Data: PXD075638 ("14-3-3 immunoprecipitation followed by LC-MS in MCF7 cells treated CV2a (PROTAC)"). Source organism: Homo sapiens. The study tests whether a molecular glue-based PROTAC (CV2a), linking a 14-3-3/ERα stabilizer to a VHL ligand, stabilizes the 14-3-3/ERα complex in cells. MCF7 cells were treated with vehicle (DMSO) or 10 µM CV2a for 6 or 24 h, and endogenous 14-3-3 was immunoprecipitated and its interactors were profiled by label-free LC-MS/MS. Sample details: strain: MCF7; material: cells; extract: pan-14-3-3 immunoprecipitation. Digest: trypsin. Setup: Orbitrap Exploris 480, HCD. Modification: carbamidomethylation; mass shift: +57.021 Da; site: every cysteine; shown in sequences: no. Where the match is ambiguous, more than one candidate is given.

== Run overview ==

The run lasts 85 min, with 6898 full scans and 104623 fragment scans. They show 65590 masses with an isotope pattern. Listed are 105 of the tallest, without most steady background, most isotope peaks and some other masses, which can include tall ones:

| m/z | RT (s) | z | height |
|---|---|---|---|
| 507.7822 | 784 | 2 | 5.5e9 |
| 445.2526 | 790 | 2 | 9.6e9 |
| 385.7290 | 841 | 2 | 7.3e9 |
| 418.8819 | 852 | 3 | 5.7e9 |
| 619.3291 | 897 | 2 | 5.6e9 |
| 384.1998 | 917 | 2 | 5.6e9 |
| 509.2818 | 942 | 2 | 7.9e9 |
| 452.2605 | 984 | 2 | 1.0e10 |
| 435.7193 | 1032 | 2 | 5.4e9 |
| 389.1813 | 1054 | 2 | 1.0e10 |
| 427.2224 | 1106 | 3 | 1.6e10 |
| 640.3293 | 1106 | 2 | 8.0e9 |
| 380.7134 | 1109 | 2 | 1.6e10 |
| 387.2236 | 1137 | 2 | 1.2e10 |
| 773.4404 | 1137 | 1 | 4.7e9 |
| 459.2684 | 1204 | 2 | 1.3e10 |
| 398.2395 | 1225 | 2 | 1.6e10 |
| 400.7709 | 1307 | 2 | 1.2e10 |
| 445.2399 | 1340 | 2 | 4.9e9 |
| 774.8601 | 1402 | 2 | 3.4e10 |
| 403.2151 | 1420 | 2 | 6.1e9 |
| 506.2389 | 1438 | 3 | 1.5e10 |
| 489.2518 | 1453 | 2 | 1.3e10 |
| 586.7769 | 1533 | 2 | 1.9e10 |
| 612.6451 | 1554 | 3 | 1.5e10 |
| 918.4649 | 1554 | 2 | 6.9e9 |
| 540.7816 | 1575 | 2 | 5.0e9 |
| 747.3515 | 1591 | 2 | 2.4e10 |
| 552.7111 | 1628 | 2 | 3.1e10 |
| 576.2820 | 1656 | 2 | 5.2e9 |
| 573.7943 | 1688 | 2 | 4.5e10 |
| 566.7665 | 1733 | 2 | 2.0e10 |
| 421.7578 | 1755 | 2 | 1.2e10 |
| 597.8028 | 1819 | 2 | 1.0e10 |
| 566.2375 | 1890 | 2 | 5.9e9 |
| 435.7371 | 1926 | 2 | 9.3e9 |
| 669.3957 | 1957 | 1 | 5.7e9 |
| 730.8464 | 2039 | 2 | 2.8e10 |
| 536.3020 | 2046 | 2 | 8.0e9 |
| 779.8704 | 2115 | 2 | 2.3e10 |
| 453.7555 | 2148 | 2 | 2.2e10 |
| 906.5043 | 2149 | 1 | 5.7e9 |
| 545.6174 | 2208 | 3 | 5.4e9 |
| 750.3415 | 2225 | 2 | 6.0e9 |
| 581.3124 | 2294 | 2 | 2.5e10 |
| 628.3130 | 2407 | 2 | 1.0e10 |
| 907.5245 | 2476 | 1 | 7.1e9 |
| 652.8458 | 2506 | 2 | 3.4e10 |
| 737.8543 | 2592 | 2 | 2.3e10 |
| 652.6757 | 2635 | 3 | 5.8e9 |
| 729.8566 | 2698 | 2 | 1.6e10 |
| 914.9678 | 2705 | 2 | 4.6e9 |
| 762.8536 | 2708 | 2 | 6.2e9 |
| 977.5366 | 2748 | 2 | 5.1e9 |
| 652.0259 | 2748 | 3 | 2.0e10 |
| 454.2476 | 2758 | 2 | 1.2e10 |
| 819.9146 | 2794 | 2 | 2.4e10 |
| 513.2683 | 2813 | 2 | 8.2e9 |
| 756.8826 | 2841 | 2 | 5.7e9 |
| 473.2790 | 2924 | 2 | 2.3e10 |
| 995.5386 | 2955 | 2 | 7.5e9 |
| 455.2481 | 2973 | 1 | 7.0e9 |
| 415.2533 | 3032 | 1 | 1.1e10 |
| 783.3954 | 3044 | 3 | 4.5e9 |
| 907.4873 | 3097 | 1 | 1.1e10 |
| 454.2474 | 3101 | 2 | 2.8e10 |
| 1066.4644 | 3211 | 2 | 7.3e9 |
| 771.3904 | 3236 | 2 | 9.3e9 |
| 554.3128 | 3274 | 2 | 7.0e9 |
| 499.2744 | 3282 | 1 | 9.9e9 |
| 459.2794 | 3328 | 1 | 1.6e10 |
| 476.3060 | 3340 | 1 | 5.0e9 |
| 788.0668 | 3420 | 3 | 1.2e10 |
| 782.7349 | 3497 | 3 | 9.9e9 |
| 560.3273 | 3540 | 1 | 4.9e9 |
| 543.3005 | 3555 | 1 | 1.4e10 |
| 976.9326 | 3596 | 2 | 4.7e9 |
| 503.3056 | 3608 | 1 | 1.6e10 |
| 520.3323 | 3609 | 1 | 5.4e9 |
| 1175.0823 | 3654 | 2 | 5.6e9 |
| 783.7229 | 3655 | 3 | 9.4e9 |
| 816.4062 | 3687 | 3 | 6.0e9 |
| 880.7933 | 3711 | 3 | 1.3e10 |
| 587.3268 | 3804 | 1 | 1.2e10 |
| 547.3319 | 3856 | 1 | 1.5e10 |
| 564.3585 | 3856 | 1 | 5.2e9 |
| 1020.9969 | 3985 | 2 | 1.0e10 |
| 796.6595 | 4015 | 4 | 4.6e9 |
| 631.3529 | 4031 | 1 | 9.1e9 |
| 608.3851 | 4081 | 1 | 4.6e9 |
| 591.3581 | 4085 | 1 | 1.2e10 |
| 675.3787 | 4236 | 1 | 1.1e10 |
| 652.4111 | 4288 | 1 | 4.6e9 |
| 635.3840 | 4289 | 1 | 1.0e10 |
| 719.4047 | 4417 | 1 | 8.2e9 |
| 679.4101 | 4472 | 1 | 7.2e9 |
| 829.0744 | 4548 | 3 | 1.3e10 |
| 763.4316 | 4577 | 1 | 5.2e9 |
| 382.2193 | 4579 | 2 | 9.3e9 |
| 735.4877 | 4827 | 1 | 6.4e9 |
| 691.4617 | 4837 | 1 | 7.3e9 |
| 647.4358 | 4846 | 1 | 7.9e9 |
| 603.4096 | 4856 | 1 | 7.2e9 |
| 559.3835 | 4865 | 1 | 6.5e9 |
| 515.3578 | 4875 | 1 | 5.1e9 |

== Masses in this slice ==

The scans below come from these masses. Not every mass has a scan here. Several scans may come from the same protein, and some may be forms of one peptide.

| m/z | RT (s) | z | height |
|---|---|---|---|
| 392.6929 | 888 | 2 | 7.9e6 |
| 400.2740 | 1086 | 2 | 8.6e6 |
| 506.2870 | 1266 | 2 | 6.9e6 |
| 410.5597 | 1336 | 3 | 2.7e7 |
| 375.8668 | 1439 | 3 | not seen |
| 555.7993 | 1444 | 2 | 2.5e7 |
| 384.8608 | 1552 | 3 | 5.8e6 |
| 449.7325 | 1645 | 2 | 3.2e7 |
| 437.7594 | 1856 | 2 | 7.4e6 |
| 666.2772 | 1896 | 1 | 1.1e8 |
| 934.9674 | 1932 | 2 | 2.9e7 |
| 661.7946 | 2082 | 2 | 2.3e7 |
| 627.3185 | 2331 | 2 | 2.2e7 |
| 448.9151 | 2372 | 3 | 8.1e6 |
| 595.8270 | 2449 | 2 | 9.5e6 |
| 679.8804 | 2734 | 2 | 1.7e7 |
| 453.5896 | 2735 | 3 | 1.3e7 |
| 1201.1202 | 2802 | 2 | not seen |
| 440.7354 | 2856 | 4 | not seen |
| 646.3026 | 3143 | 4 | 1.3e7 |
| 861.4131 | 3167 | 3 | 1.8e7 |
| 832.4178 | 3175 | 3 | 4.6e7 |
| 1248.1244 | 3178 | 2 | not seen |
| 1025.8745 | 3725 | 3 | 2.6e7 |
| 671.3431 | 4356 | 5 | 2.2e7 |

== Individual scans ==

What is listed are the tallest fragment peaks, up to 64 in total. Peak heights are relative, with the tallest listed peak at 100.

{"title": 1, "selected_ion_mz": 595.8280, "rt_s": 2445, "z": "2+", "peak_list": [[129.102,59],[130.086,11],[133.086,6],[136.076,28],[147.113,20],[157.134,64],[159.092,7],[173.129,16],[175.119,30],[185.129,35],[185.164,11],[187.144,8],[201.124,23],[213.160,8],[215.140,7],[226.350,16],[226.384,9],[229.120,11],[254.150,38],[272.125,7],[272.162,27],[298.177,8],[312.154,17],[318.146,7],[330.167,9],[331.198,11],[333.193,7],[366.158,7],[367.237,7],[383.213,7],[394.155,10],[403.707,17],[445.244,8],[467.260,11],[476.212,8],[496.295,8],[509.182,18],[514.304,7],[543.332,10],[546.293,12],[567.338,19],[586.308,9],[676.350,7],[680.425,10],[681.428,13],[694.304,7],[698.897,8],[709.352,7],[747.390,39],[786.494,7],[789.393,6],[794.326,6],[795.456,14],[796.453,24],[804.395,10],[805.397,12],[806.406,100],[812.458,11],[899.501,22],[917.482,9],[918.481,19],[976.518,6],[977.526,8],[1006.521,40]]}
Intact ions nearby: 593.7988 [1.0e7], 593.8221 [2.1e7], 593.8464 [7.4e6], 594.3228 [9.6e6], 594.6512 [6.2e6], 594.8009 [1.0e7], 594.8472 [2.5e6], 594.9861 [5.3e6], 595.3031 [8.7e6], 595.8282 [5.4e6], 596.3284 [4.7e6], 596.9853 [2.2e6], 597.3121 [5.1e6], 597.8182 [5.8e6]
Fragment assignments: 147.113 = y1, 331.198 = y3, 445.244 = y4, 546.293 = y5, 709.352 = y6, 806.406 = y7, 403.707 = y7^2, 1006.521 = y9, 185.129 = b2, 272.162 = b3, 129.102 = y1-18, 130.086 = y1-17, 254.150 = b3-18, 367.237 = b4-18, 157.134 = a2, 173.129 = internal IS-28, 201.124 = internal IS, 298.177 = internal SLP, 476.212 = internal PYTN, 136.076 = immonium Y
Match: AISLPYTNPSK
Reliability: 0.99

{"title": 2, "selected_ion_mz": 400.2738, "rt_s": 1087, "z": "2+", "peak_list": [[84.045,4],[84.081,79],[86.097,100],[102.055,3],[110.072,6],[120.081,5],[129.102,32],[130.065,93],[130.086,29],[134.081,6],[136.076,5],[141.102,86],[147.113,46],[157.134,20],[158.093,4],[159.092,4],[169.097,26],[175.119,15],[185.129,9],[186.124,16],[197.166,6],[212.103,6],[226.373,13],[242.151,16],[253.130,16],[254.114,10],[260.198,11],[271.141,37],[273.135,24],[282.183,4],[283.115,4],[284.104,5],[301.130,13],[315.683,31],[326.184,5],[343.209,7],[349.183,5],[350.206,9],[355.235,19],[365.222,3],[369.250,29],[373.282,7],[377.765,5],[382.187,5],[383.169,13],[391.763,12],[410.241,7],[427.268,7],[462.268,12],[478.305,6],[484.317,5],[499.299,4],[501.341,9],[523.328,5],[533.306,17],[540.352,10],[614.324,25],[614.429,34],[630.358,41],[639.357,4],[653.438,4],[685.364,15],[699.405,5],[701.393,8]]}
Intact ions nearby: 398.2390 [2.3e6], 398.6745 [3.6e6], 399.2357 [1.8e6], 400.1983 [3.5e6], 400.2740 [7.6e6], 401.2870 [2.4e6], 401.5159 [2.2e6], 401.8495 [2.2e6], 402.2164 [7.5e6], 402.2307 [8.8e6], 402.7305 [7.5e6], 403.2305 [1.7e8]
Fragment assignments: 147.113 = y1, 260.198 = y2, 373.282 = y3, 501.341 = y4, 427.268 = b4, 540.352 = b5, 653.438 = b6, 129.102 = y1-18, 130.086 = y1-17, 484.317 = y4-17, 282.183 = b3-17, 410.241 = b4-17, 523.328 = b5-17, 391.763 = precursor-17^2, 355.235 = internal QLI, 84.045 = immonium Q-17, 84.081 = immonium K-17, 86.097 = immonium L/I
Match: KVAQLIK
Reliability: 0.70
Other candidates: AIKNLLK 0.15; LAKNLLK 0.05
More than one sequence is compatible with the scan.

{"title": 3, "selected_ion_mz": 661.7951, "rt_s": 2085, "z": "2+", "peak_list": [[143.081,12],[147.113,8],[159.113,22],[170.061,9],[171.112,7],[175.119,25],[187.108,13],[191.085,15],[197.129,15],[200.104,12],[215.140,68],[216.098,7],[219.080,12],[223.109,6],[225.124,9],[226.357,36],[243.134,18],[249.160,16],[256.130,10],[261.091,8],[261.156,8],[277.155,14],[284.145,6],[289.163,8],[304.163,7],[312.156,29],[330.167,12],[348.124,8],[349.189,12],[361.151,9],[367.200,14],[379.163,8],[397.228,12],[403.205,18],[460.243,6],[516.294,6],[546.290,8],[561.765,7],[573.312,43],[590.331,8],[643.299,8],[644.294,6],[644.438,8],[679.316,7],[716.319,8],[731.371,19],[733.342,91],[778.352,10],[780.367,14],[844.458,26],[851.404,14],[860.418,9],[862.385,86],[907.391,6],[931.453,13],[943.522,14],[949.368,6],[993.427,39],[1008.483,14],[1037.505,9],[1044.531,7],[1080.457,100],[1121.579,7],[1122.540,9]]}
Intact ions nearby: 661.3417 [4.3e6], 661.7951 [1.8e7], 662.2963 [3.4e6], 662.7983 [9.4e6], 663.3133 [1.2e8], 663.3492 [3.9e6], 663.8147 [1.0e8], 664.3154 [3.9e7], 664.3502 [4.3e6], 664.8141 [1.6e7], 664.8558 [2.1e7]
Fragment assignments: 175.119 = y1, 289.163 = y2, 403.205 = y3, 516.294 = y4, 573.312 = y5, 733.342 = y6, 862.385 = y7, 993.427 = y8, 1080.457 = y9, 243.134 = b2, 330.167 = b3, 716.319 = y6-17, 225.124 = b2-18, 312.156 = b3-18, 215.140 = a2, 171.112 = internal GL, 191.085 = internal SM-28, 219.080 = internal SM, 261.091 = internal ME, 348.124 = internal SME
Match: ELSMECGLNNR
Reliability: 0.99
Further peaks fit a co-eluting peptide: YSQVLANGLDNK (2+), giving 147.113 = y1, 261.156 = y2, 379.163 = b3, 546.290 = y5, 731.371 = y7, 844.458 = y8, 943.522 = y9

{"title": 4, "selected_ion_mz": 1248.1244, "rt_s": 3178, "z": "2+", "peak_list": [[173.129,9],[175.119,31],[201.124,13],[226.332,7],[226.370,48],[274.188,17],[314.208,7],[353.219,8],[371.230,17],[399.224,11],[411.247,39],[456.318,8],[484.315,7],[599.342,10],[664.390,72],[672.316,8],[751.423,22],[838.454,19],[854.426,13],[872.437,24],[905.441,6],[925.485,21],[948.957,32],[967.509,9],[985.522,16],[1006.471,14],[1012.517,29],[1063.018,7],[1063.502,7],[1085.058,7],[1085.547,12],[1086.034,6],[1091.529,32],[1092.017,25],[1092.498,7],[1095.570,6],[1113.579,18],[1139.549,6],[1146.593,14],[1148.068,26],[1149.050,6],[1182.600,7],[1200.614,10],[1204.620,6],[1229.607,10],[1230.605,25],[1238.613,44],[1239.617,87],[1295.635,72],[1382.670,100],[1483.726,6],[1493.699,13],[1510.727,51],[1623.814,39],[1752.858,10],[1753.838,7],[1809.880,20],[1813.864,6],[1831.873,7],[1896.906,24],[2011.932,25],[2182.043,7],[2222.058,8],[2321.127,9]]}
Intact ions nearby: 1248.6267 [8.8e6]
Fragment assignments: 175.119 = y1, 274.188 = y2, 411.247 = y3, 664.390 = y6, 751.423 = y7, 838.454 = y8, 925.485 = y9, 1012.517 = y10, 1238.613 = y12, 1295.635 = y13, 1382.670 = y14, 1510.727 = y15, 1623.814 = y16, 1752.858 = y17, 1809.880 = y18, 905.441 = y18^2, 1896.906 = y19, 948.957 = y19^2, 2011.932 = y20, 1006.471 = y20^2, 1063.018 = y21^2, 2182.043 = y22, 1091.529 = y22^2, 1148.068 = y23^2, 201.124 = b2, 314.208 = b3, 371.230 = b4, 484.315 = b5, 599.342 = b6, 872.437 = b9, 985.522 = b10, 1113.579 = b11, 1200.614 = b12, 1483.726 = b15, 1831.873 = b19, 2222.058 = b23, 2321.127 = b24, 1493.699 = y15-17, 1139.549 = y23-17^2, 353.219 = b4-18, 854.426 = b9-18, 967.509 = b10-18, 1095.570 = b11-18, 1182.600 = b12-18, 173.129 = a2, 456.318 = a5, 1239.617 = precursor-17^2, 399.224 = internal LGLD
Match: SLLGLDSGELQSGPESSSSPGVHVR
Reliability: 0.99

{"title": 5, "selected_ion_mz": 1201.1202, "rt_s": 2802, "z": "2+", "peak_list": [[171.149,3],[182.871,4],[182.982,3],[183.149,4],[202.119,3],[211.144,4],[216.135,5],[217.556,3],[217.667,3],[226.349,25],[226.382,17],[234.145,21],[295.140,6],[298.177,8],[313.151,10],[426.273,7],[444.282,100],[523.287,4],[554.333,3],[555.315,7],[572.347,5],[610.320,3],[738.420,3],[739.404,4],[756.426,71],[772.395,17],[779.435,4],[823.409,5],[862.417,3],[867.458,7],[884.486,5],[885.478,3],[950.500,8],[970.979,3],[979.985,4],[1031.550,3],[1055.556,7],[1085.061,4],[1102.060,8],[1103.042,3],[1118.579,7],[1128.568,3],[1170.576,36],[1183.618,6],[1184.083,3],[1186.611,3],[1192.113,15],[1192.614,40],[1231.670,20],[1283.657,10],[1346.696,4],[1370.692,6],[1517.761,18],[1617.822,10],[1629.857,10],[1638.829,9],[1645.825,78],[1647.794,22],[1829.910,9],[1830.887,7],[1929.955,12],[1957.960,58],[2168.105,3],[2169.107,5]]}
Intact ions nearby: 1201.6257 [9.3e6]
Fragment assignments: 234.145 = y2, 444.282 = y4, 572.347 = y5, 756.426 = y7, 884.486 = y8, 1031.550 = y9, 1118.579 = y10, 1231.670 = y11, 1346.696 = y12, 1629.857 = y15, 950.500 = y18^2, 1102.060 = y21^2, 772.395 = b8, 1055.556 = b11, 1170.576 = b12, 1283.657 = b13, 1370.692 = b14, 1517.761 = b15, 1645.825 = b16, 823.409 = b16^2, 1829.910 = b18, 1957.960 = b19, 2168.105 = b21, 216.135 = y2-18, 426.273 = y4-18, 554.333 = y5-18, 555.315 = y5-17, 738.420 = y7-18, 739.404 = y7-17, 867.458 = y8-17, 970.979 = b19-17^2, 171.149 = a2, 1617.822 = a16, 1192.113 = precursor-18^2, 1192.614 = precursor-17^2, 183.149 = internal PL-28, 211.144 = internal PL, 295.140 = internal QPS-18, 298.177 = internal PLS, 313.151 = internal QPS, 523.287 = internal PSQPL, 610.320 = internal PSQPLS, 2169.107 = b21 13C
Match: VVSSEGGRPSVDLSFQPSQPLSK
Reliability: 0.99

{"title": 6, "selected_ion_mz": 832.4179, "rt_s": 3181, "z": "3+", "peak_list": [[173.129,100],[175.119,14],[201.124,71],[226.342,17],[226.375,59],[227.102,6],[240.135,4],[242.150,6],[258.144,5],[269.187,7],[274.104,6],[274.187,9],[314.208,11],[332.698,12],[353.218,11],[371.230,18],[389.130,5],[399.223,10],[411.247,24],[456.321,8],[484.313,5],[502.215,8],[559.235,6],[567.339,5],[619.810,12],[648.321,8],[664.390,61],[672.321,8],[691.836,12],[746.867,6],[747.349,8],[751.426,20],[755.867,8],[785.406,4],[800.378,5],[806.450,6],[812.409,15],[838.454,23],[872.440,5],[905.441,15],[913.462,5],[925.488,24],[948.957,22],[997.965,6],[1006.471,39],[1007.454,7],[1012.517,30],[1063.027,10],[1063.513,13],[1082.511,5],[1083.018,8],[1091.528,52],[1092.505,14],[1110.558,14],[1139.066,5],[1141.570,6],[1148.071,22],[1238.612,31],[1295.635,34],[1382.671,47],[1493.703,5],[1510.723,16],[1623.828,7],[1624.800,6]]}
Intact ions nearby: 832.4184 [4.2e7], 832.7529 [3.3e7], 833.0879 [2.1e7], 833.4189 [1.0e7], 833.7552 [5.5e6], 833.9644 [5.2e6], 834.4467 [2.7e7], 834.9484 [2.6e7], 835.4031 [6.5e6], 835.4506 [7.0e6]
Same neutral mass as scan 4, in a different charge state and at about the same time. Recurring here: scan 4's y13, y14, y15, y18^2, y19^2, y20^2, y22^2 and y23^2.
Fragment assignments: 175.119 = y1, 274.187 = y2, 411.247 = y3, 567.339 = y5, 664.390 = y6, 332.698 = y6^2, 751.426 = y7, 838.454 = y8, 925.488 = y9, 1012.517 = y10, 1141.570 = y11, 1238.612 = y12, 619.810 = y12^2, 1295.635 = y13, 648.321 = y13^2, 1382.671 = y14, 691.836 = y14^2, 1510.723 = y15, 755.867 = y15^2, 812.409 = y16^2, 905.441 = y18^2, 948.957 = y19^2, 1006.471 = y20^2, 1091.528 = y22^2, 1148.071 = y23^2, 201.124 = b2, 314.208 = b3, 371.230 = b4, 484.313 = b5, 872.440 = b9, 1493.703 = y15-17, 746.867 = y15-18^2, 747.349 = y15-17^2, 997.965 = y20-17^2, 1082.511 = y22-18^2, 1083.018 = y22-17^2, 1139.066 = y23-18^2, 353.218 = b4-18, 173.129 = a2, 456.321 = a5, 227.102 = internal PE, 242.150 = internal LQ, 274.104 = internal SGE, 389.130 = internal DSGE, 399.223 = internal LGLD
Match: SLLGLDSGELQSGPESSSSPGVHVR
Reliability: 0.99

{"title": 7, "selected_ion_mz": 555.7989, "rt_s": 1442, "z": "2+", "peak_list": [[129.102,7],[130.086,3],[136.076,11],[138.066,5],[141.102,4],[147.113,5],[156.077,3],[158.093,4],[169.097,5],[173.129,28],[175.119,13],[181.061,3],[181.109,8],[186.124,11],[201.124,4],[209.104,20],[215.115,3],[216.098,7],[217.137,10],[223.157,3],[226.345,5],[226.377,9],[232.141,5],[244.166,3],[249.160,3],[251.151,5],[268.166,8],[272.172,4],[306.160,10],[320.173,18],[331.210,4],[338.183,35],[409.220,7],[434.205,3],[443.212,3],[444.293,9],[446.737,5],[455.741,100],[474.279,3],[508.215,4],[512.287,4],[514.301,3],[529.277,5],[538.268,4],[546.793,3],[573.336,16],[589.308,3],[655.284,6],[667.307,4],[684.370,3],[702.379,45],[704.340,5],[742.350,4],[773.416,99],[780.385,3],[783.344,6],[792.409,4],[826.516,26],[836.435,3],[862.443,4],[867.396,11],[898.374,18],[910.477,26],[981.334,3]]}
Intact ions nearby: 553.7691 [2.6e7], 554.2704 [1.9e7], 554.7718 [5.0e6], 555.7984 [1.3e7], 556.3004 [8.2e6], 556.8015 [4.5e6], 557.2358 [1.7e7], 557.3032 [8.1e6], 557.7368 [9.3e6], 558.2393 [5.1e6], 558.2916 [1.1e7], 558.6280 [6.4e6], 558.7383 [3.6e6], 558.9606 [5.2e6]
Fragment assignments: 175.119 = y1, 232.141 = y2, 331.210 = y3, 444.293 = y4, 573.336 = y5, 702.379 = y6, 773.416 = y7, 910.477 = y8, 455.741 = y8^2, 512.287 = y9^2, 201.124 = b2, 338.183 = b3, 409.220 = b4, 538.268 = b5, 667.307 = b6, 780.385 = b7, 158.093 = y1-17, 215.115 = y2-17, 684.370 = y6-18, 446.737 = y8-18^2, 320.173 = b3-18, 173.129 = a2, 546.793 = precursor-18^2, 181.109 = internal HA-28, 209.104 = internal HA, 223.157 = internal LH-28, 251.151 = internal LH, 443.212 = internal AEEL
Match: SLHAEELVGR
Reliability: 0.99

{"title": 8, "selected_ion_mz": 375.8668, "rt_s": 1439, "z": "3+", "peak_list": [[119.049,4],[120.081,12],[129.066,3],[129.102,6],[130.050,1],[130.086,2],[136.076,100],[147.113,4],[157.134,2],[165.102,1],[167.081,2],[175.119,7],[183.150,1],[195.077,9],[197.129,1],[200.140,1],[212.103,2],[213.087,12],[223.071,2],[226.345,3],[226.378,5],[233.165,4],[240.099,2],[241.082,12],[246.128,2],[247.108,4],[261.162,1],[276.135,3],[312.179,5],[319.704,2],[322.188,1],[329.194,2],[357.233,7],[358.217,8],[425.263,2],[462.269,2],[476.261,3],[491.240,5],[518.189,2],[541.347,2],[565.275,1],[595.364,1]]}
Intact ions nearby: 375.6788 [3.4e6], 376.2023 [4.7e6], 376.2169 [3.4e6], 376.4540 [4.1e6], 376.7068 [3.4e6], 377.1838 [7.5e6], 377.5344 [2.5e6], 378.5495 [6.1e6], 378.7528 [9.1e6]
Fragment assignments: 175.119 = y1, 312.179 = y2, 425.263 = y3, 595.364 = y5, 261.162 = y4-17^2, 246.128 = a2
Match: CLEQGLIHR
Reliability: 0.50

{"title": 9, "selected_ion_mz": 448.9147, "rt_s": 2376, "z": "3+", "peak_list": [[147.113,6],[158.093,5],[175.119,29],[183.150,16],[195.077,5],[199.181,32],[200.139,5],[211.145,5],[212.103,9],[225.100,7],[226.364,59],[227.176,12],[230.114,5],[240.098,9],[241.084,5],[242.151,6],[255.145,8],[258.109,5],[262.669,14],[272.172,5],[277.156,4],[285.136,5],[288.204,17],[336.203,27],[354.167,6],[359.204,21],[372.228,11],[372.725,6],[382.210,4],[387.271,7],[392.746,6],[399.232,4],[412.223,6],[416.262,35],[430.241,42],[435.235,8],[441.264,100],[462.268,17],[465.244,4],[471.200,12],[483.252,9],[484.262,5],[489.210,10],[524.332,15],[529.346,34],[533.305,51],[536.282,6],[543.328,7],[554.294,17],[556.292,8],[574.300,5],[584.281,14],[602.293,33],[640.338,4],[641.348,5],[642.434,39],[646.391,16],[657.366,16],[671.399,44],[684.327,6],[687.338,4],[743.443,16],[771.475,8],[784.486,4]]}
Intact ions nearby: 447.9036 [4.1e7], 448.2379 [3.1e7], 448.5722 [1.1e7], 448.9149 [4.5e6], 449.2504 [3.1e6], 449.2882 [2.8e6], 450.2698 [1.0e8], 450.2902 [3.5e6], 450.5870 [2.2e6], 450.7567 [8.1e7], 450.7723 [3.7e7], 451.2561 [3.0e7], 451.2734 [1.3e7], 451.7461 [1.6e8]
Fragment assignments: 175.119 = y1, 288.204 = y2, 462.268 = y4, 533.305 = y5, 646.391 = y6, 743.443 = y7, 372.228 = y7^2, 225.100 = b2, 489.210 = b4, 602.293 = b5, 158.093 = y1-17, 471.200 = b4-18, 584.281 = b5-18, 574.300 = a5
Match: HSYTLPIASSIR
Reliability: 0.99
Further peaks fit a co-eluting peptide: TPAAAAAMNLASPR (3+), giving 272.172 = y2, 359.204 = y3, 412.223 = b5, 430.241 = y4, 543.328 = y5, 554.294 = b7, 657.366 = y6

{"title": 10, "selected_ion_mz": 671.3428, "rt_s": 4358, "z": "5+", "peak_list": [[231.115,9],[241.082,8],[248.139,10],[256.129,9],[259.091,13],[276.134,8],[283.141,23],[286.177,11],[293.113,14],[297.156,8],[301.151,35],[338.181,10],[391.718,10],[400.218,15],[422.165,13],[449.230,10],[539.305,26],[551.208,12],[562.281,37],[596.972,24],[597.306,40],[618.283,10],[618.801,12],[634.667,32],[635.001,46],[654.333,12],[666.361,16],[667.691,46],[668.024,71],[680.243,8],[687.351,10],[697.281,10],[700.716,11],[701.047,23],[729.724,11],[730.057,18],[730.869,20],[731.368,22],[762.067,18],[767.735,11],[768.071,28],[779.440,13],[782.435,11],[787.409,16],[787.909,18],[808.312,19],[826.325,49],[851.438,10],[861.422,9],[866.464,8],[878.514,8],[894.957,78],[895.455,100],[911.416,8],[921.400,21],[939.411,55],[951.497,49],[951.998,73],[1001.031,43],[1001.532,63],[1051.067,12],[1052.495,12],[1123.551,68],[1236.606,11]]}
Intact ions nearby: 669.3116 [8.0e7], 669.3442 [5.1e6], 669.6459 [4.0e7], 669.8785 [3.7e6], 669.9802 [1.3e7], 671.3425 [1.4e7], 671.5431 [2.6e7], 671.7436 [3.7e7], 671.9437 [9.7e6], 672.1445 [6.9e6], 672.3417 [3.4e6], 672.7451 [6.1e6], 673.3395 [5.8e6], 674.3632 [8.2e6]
Fragment assignments: 539.305 = y4, 654.333 = y5, 782.435 = y6, 391.718 = y6^2, 449.230 = y7^2, 1123.551 = y9, 562.281 = y9^2, 687.351 = y11^2, 730.869 = y12^2, 787.409 = y13^2, 851.438 = y14^2, 894.957 = y15^2, 596.972 = y15^3, 951.497 = y16^2, 634.667 = y16^3, 1001.031 = y17^2, 667.691 = y17^3, 700.716 = y18^3, 729.724 = y19^3, 767.735 = y20^3, 276.134 = b2, 697.281 = b5, 826.325 = b6, 939.411 = b7, 1052.495 = b8, 808.312 = b6-18, 921.400 = b7-18, 248.139 = a2, 911.416 = a7, 241.082 = internal EE-18, 259.091 = internal EE, 283.141 = internal NSV-18, 286.177 = internal SVV, 293.113 = internal YE, 301.151 = internal NSV, 338.181 = internal LSH, 400.218 = internal NSVV, 597.306 = y15^3 13C, 635.001 = y16^3 13C, 668.024 = y17^3 13C, 701.047 = y18^3 13C, 730.057 = y19^3 13C, 731.368 = y12^2 13C, 768.071 = y20^3 13C, 787.909 = y13^2 13C, 895.455 = y15^2 13C, 951.998 = y16^2 13C, 1001.532 = y17^2 13C
Match: QFYEEELINSVVISQLSHIPEDKDHQVR
Reliability: 0.99

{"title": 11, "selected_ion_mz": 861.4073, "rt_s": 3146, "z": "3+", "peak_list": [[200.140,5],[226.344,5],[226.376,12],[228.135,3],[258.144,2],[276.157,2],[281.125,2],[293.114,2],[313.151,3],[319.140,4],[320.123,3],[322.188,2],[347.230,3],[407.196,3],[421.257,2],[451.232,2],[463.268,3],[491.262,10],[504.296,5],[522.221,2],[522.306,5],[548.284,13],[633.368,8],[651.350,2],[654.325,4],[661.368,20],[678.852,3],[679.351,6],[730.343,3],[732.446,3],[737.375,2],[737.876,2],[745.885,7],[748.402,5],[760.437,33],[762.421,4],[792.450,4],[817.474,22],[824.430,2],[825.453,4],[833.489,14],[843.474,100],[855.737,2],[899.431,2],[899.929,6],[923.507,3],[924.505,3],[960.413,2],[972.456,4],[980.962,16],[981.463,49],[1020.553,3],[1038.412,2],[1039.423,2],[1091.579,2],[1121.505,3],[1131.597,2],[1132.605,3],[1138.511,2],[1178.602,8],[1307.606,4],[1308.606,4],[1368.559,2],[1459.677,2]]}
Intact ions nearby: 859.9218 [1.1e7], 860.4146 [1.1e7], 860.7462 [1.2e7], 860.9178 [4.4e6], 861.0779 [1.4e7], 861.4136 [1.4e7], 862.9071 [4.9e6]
Fragment assignments: 960.413 = y7, 1368.559 = y10, 1121.505 = y19^2, 228.135 = b2, 737.375 = b14-18^2, 737.876 = b14-17^2, 1138.511 = b20-17^2, 200.140 = a2, 855.737 = precursor-17^3
Match: NLLGTHLGHSAIYNMCHLMEDR
Reliability: 0.60

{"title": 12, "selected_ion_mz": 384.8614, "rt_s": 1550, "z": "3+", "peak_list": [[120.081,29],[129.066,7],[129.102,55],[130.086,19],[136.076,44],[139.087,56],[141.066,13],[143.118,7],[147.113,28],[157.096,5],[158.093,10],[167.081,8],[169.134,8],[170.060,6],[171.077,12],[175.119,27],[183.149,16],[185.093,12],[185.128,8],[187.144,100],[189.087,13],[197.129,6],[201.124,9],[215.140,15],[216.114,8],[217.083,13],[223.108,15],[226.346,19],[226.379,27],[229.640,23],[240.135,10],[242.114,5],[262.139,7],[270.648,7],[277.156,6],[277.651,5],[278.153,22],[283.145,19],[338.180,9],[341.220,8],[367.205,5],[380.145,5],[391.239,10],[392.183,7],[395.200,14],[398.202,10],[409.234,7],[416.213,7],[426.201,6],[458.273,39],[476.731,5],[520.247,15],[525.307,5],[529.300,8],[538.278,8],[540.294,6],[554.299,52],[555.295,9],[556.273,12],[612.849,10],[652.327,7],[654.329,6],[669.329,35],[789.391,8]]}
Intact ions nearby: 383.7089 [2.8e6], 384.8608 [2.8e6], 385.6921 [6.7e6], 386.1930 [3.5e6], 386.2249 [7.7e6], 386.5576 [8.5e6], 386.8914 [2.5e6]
Fragment assignments: 147.113 = y1, 262.139 = y2, 652.327 = y5, 789.391 = y6, 395.200 = y6^2, 476.731 = y7^2, 520.247 = y8^2, 201.124 = b2, 129.102 = y1-18, 130.086 = y1-17, 136.076 = immonium Y
Match: ISYHNYLDK
Reliability: 0.98

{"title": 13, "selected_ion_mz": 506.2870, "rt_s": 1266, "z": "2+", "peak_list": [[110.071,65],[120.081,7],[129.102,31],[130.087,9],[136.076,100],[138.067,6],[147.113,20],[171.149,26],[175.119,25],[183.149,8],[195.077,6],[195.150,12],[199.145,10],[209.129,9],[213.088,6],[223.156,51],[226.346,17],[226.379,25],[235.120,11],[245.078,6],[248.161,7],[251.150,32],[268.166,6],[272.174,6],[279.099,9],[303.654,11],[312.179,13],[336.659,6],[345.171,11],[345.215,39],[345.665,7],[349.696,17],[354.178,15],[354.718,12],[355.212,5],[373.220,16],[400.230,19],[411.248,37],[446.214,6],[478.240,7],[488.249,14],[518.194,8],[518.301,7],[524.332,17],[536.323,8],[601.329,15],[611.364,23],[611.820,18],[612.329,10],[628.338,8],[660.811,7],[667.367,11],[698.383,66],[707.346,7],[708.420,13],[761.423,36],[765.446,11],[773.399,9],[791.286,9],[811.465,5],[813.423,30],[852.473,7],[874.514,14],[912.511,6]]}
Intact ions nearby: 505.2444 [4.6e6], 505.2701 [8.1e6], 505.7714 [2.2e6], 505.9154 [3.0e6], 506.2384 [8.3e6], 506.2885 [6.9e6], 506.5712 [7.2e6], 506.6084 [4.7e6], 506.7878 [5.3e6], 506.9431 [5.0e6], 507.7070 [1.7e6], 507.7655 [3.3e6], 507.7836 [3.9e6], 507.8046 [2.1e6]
Fragment assignments: 147.113 = y1, 248.161 = y2, 345.215 = y3, 761.423 = y7, 874.514 = y8, 251.150 = b2, 536.323 = b5, 667.367 = b6, 129.102 = y1-18, 130.087 = y1-17, 518.301 = b5-18, 223.156 = a2, 110.071 = immonium H
Match: HIATLMPTK
Reliability: 0.99

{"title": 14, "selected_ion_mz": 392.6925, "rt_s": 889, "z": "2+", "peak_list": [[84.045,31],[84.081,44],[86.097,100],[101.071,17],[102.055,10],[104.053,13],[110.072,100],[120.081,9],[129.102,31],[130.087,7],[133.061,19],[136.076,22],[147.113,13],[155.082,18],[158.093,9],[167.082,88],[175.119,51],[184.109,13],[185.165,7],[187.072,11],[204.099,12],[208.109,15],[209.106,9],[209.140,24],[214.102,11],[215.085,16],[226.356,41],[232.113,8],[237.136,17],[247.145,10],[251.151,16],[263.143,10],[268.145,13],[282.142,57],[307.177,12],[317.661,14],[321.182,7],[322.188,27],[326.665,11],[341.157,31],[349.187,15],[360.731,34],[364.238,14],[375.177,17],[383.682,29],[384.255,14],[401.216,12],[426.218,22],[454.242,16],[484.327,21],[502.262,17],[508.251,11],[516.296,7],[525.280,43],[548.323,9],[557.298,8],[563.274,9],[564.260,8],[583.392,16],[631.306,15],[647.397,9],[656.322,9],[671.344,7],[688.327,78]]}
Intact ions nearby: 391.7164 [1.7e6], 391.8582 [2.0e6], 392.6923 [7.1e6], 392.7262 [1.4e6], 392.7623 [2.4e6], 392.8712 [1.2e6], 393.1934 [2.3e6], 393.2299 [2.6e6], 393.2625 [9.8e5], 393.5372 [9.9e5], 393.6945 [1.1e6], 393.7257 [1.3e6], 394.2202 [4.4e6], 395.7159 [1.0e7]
Fragment assignments: 133.061 = y1, 204.099 = y2, 341.157 = y3, 454.242 = y4, 525.280 = y5, 263.143 = y5^2, 656.322 = y6, 326.665 = b6^2, 187.072 = y2-17, 508.251 = y5-17, 426.218 = b4-18, 563.274 = b5-18, 564.260 = b5-17, 282.142 = b5-18^2, 317.661 = b6-18^2, 101.071 = a1, 232.113 = a2, 322.188 = internal ALH, 84.045 = immonium Q-17, 86.097 = immonium L/I, 104.053 = immonium M, 110.072 = immonium H
Match: QMALHAN
Reliability: 0.99

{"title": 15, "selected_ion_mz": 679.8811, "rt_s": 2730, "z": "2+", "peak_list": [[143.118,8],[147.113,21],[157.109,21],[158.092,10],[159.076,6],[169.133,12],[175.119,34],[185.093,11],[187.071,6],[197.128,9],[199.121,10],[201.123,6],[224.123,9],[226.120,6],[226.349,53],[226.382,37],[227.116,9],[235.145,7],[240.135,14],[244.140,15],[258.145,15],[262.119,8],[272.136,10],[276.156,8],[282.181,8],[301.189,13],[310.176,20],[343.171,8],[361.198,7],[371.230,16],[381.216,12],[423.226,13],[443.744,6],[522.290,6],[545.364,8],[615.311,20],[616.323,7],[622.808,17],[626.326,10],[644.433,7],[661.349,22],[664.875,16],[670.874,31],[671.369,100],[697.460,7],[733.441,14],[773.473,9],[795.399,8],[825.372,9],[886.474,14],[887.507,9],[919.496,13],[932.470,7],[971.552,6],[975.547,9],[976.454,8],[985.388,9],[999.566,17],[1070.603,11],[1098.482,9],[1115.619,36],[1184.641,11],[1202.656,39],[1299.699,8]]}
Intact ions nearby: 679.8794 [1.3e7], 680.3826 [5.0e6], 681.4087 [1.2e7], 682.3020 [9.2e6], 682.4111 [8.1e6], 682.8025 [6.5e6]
Fragment assignments: 175.119 = y1, 733.441 = y7, 919.496 = y9, 1115.619 = y11, 1202.656 = y12, 244.140 = b2, 626.326 = b6, 886.474 = b8, 443.744 = b8^2, 999.566 = b9, 1070.603 = b10, 1184.641 = b12, 157.109 = y1-18, 158.092 = y1-17, 272.136 = y3-17, 343.171 = y4-17, 423.226 = y8-17^2, 227.116 = b2-17, 670.874 = precursor-18^2, 671.369 = precursor-17^2, 159.076 = internal GE-28, 169.133 = internal PV-28, 185.093 = internal SP, 187.071 = internal GE, 197.128 = internal PV
Match: RSPVGEFLLAGGR
Reliability: 0.99

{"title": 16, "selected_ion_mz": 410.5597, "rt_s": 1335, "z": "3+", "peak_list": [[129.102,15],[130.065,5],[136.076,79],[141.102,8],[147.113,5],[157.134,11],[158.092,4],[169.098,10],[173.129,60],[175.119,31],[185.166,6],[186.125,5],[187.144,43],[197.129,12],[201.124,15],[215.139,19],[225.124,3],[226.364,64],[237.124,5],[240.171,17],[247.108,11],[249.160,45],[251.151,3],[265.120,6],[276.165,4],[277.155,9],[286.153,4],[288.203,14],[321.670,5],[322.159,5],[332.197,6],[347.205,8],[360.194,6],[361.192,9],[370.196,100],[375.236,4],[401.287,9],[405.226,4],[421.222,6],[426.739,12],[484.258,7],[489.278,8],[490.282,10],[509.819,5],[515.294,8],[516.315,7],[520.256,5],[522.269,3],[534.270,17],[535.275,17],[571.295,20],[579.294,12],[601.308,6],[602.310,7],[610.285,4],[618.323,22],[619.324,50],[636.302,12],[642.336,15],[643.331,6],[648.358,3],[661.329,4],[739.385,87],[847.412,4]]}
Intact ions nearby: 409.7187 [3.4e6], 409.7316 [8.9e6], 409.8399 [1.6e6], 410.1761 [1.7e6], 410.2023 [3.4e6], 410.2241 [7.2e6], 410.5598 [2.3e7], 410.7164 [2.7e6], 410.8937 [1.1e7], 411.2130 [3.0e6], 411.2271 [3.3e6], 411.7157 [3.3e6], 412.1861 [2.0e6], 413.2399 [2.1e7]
Fragment assignments: 175.119 = y1, 276.165 = y2, 347.205 = y3, 484.258 = y4, 571.295 = y5, 286.153 = y5^2, 642.336 = y6, 321.670 = y6^2, 739.385 = y7, 370.196 = y7^2, 426.739 = y8^2, 277.155 = b2, 158.092 = y1-17, 361.192 = y7-18^2, 360.194 = b3-18, 249.160 = a2, 141.102 = internal PA-28, 169.098 = internal PA, 187.144 = internal TL-28, 197.129 = internal TL-18, 215.139 = internal TL, 237.124 = internal YT-28, 247.108 = internal YT-18, 265.120 = internal YT, 136.076 = immonium Y
Match: LYTLPASHATR
Reliability: 0.99

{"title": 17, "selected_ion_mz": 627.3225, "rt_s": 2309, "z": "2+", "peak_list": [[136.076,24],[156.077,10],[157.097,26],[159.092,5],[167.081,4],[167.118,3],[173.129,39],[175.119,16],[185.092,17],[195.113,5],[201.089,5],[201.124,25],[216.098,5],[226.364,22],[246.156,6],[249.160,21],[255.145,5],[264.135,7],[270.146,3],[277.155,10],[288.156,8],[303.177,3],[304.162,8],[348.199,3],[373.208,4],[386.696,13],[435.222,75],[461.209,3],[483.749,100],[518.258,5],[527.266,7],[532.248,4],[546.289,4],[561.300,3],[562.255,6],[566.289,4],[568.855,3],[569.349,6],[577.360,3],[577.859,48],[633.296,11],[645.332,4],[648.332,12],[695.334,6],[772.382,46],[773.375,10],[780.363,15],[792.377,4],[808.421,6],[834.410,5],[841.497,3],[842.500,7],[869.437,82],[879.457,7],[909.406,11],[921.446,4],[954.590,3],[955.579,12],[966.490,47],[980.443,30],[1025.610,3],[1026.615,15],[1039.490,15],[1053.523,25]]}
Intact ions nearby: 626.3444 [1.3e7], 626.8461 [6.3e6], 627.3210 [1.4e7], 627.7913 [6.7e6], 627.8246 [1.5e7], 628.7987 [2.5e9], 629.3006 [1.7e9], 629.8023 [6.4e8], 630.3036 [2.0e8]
Fragment assignments: 175.119 = y1, 304.162 = y2, 546.289 = y4, 772.382 = y6, 386.696 = y6^2, 869.437 = y7, 435.222 = y7^2, 966.490 = y8, 483.749 = y8^2, 1053.523 = y9, 527.266 = y9^2, 201.124 = b2, 288.156 = b3, 518.258 = y9-18^2, 270.146 = b3-18, 561.300 = b6-18, 173.129 = a2, 157.097 = internal SP-28, 167.081 = internal SP-18, 167.118 = internal PP-28, 185.092 = internal SP, 195.113 = internal PP
Match: SLSPPPELEER
Reliability: 0.99

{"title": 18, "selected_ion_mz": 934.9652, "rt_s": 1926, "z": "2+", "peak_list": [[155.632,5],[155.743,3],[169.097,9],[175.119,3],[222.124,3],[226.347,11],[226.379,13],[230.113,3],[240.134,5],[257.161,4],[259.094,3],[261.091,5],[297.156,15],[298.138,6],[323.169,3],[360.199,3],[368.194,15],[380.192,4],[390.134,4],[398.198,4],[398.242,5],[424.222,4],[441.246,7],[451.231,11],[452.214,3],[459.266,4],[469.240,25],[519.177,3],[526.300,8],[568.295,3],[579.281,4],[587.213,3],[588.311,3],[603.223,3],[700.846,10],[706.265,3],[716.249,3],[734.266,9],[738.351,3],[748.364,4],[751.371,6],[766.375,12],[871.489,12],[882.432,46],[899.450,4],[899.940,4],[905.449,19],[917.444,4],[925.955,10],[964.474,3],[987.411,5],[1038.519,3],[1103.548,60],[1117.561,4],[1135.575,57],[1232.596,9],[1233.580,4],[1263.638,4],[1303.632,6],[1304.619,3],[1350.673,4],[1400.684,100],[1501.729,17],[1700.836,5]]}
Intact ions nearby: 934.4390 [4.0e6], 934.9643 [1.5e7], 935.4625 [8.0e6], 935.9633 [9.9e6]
Fragment assignments: 175.119 = y1, 360.199 = y3, 459.266 = y4, 588.311 = y5, 751.371 = y6, 905.449 = y8, 1103.548 = y10, 1232.596 = y11, 1303.632 = y12, 1400.684 = y13, 700.846 = y13^2, 1501.729 = y14, 1700.836 = y16, 899.450 = y17^2, 169.097 = b2, 240.134 = b3, 368.194 = b4, 469.240 = b5, 766.375 = b8, 964.474 = b10, 222.124 = b3-18, 451.231 = b5-18, 452.214 = b5-17, 748.364 = b8-18, 441.246 = a5, 925.955 = precursor-18^2, 230.113 = internal QT, 297.156 = internal PAQ, 298.138 = internal PAE
Match: APAQTPAEPTPGYEVGQR
Reliability: 0.99

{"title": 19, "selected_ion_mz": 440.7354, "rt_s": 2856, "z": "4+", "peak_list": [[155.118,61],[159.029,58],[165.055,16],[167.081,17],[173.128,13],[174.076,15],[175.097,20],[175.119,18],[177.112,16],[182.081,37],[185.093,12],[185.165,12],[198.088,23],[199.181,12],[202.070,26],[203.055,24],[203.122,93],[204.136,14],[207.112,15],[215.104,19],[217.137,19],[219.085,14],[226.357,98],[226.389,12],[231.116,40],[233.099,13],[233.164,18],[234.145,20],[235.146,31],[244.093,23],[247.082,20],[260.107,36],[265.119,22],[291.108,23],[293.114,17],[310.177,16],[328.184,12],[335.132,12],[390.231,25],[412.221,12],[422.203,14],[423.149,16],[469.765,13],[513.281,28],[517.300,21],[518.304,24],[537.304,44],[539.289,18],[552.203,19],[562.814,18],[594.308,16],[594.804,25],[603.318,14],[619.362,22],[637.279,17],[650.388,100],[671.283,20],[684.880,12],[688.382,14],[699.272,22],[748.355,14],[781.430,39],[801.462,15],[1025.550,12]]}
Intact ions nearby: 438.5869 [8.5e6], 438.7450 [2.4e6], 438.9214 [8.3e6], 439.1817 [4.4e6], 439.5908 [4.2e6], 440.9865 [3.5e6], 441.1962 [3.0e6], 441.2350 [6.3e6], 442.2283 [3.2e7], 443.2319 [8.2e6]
Fragment assignments: 310.177 = y2, 688.382 = y5, 801.462 = y6, 469.765 = y7^2, 1025.550 = y8, 513.281 = y8^2, 562.814 = y9^2, 619.362 = y10^2, 684.880 = y11^2, 235.146 = a2
Match: VYEMLVSHIQLHYK
Reliability: 0.90

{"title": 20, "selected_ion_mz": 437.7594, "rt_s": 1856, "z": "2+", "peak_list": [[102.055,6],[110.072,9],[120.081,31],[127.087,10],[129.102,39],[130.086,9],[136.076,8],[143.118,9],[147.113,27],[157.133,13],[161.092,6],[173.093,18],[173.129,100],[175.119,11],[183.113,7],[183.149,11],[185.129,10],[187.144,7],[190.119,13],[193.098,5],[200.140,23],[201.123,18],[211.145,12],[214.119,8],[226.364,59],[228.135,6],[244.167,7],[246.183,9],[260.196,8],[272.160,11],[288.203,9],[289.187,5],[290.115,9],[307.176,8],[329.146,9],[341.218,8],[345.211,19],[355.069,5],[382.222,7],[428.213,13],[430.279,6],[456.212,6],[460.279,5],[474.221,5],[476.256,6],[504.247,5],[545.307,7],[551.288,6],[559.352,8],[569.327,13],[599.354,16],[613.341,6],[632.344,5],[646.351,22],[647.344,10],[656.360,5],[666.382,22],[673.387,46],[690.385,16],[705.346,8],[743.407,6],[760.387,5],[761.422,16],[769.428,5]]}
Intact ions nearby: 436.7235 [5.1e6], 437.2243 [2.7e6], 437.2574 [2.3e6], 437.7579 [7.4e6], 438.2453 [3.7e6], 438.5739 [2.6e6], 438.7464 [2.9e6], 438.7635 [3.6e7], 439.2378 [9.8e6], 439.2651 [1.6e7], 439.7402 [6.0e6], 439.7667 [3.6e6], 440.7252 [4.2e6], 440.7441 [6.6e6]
Compared with scan 13, the neutral mass is about 137.06 Da lighter. The peaks in common include scan 13's y1, y3 and y7.
Fragment assignments: 147.113 = y1, 345.211 = y3, 476.256 = y4, 690.385 = y6, 761.422 = y7, 185.129 = b2, 129.102 = y1-18, 130.086 = y1-17, 743.407 = y7-18, 157.133 = a2
Match: IATLMPTK
Reliability: 0.85

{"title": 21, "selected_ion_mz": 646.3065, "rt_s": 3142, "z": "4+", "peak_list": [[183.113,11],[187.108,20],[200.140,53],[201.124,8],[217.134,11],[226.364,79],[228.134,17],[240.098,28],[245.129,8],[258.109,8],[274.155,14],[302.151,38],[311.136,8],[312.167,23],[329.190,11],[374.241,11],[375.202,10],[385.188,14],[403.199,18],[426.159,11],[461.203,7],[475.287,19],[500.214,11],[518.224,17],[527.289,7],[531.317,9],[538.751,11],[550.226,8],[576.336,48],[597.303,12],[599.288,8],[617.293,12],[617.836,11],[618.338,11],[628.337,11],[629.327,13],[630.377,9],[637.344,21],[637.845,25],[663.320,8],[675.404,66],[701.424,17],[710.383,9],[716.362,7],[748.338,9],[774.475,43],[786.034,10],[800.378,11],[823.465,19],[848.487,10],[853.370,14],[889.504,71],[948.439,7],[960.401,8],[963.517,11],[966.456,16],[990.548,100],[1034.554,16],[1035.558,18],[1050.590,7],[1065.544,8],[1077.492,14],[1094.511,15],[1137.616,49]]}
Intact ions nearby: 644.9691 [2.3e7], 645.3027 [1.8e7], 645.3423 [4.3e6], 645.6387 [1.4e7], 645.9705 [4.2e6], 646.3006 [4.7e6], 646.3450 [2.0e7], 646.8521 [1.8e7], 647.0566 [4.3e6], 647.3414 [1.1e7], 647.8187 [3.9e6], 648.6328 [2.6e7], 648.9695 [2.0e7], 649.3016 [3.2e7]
Fragment assignments: 550.226 = y4, 663.320 = y5, 800.378 = y6, 960.401 = y7, 518.224 = y12^3, 228.134 = b2, 618.338 = b6-18, 200.140 = a2
Match: NLLGTHLGHSAIYNMCHLMEDR
Reliability: 0.90
Further peaks fit a co-eluting peptide: GPFTDVVTTNLK (2+), giving 302.151 = b3, 374.241 = y3, 403.199 = b4, 475.287 = y4, 576.336 = y5, 617.293 = b6, 675.404 = y6, 716.362 = b7, 774.475 = y7, 990.548 = y9, 1137.616 = y10

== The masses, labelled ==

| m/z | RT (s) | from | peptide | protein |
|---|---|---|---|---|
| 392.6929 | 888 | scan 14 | QMALHAN | TSC2 |
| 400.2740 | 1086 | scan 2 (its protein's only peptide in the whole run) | KVAQLIK (uncertain) | TTC23L, if the peptide is right (rests on one peptide) |
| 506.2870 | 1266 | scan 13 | HIATLMPTK | TSC2 |
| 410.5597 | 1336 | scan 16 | LYTLPASHATR | TSC2 |
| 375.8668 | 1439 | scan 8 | CLEQGLIHR (uncertain) | TSC2, if the peptide is right |
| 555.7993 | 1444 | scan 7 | SLHAEELVGR | TSC2 |
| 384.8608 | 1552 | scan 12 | ISYHNYLDK | TSC2 |
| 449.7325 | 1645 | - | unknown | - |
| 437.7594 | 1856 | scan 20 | IATLMPTK | TSC2 |
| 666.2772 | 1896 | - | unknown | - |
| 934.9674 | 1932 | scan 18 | APAQTPAEPTPGYEVGQR | TSC2 |
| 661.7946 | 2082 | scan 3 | ELSMECGLNNR | TSC2 |
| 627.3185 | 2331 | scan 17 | SLSPPPELEER | TSC2 |
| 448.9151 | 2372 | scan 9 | HSYTLPIASSIR | TSC2 |
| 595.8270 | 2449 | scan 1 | AISLPYTNPSK | TSC2 |
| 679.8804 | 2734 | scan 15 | RSPVGEFLLAGGR | TSC2 |
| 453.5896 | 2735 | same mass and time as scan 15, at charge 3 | RSPVGEFLLAGGR | TSC2 |
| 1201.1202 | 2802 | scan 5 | VVSSEGGRPSVDLSFQPSQPLSK | TSC2 |
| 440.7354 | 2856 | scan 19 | VYEMLVSHIQLHYK | TSC2 |
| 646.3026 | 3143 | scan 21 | NLLGTHLGHSAIYNMCHLMEDR | TSC2 |
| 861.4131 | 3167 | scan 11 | NLLGTHLGHSAIYNMCHLMEDR (uncertain) | TSC2, if the peptide is right |
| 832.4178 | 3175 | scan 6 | SLLGLDSGELQSGPESSSSPGVHVR | TSC2 |
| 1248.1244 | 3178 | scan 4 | SLLGLDSGELQSGPESSSSPGVHVR | TSC2 |
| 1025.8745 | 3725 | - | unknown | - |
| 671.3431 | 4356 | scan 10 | QFYEEELINSVVISQLSHIPEDKDHQVR | TSC2 |

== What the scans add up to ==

- Scans 1, 3, 4, 5, 6, 7, 9, 10, 12, 13, 14, 15, 16, 17, 18, 19, 20 and 21: 17 peptides of Tuberin (TSC2, P49815). These scans cover residues 47-57, 262-283, 478-505, 538-548, 575-611, 774-782, 870-880, 1044-1056, 1079-1103, 1346-1355, 1362-1384, 1620-1628, 1714-1720 and 1776-1793 of its 1807 residues. Scans 8 and 11 may belong here too.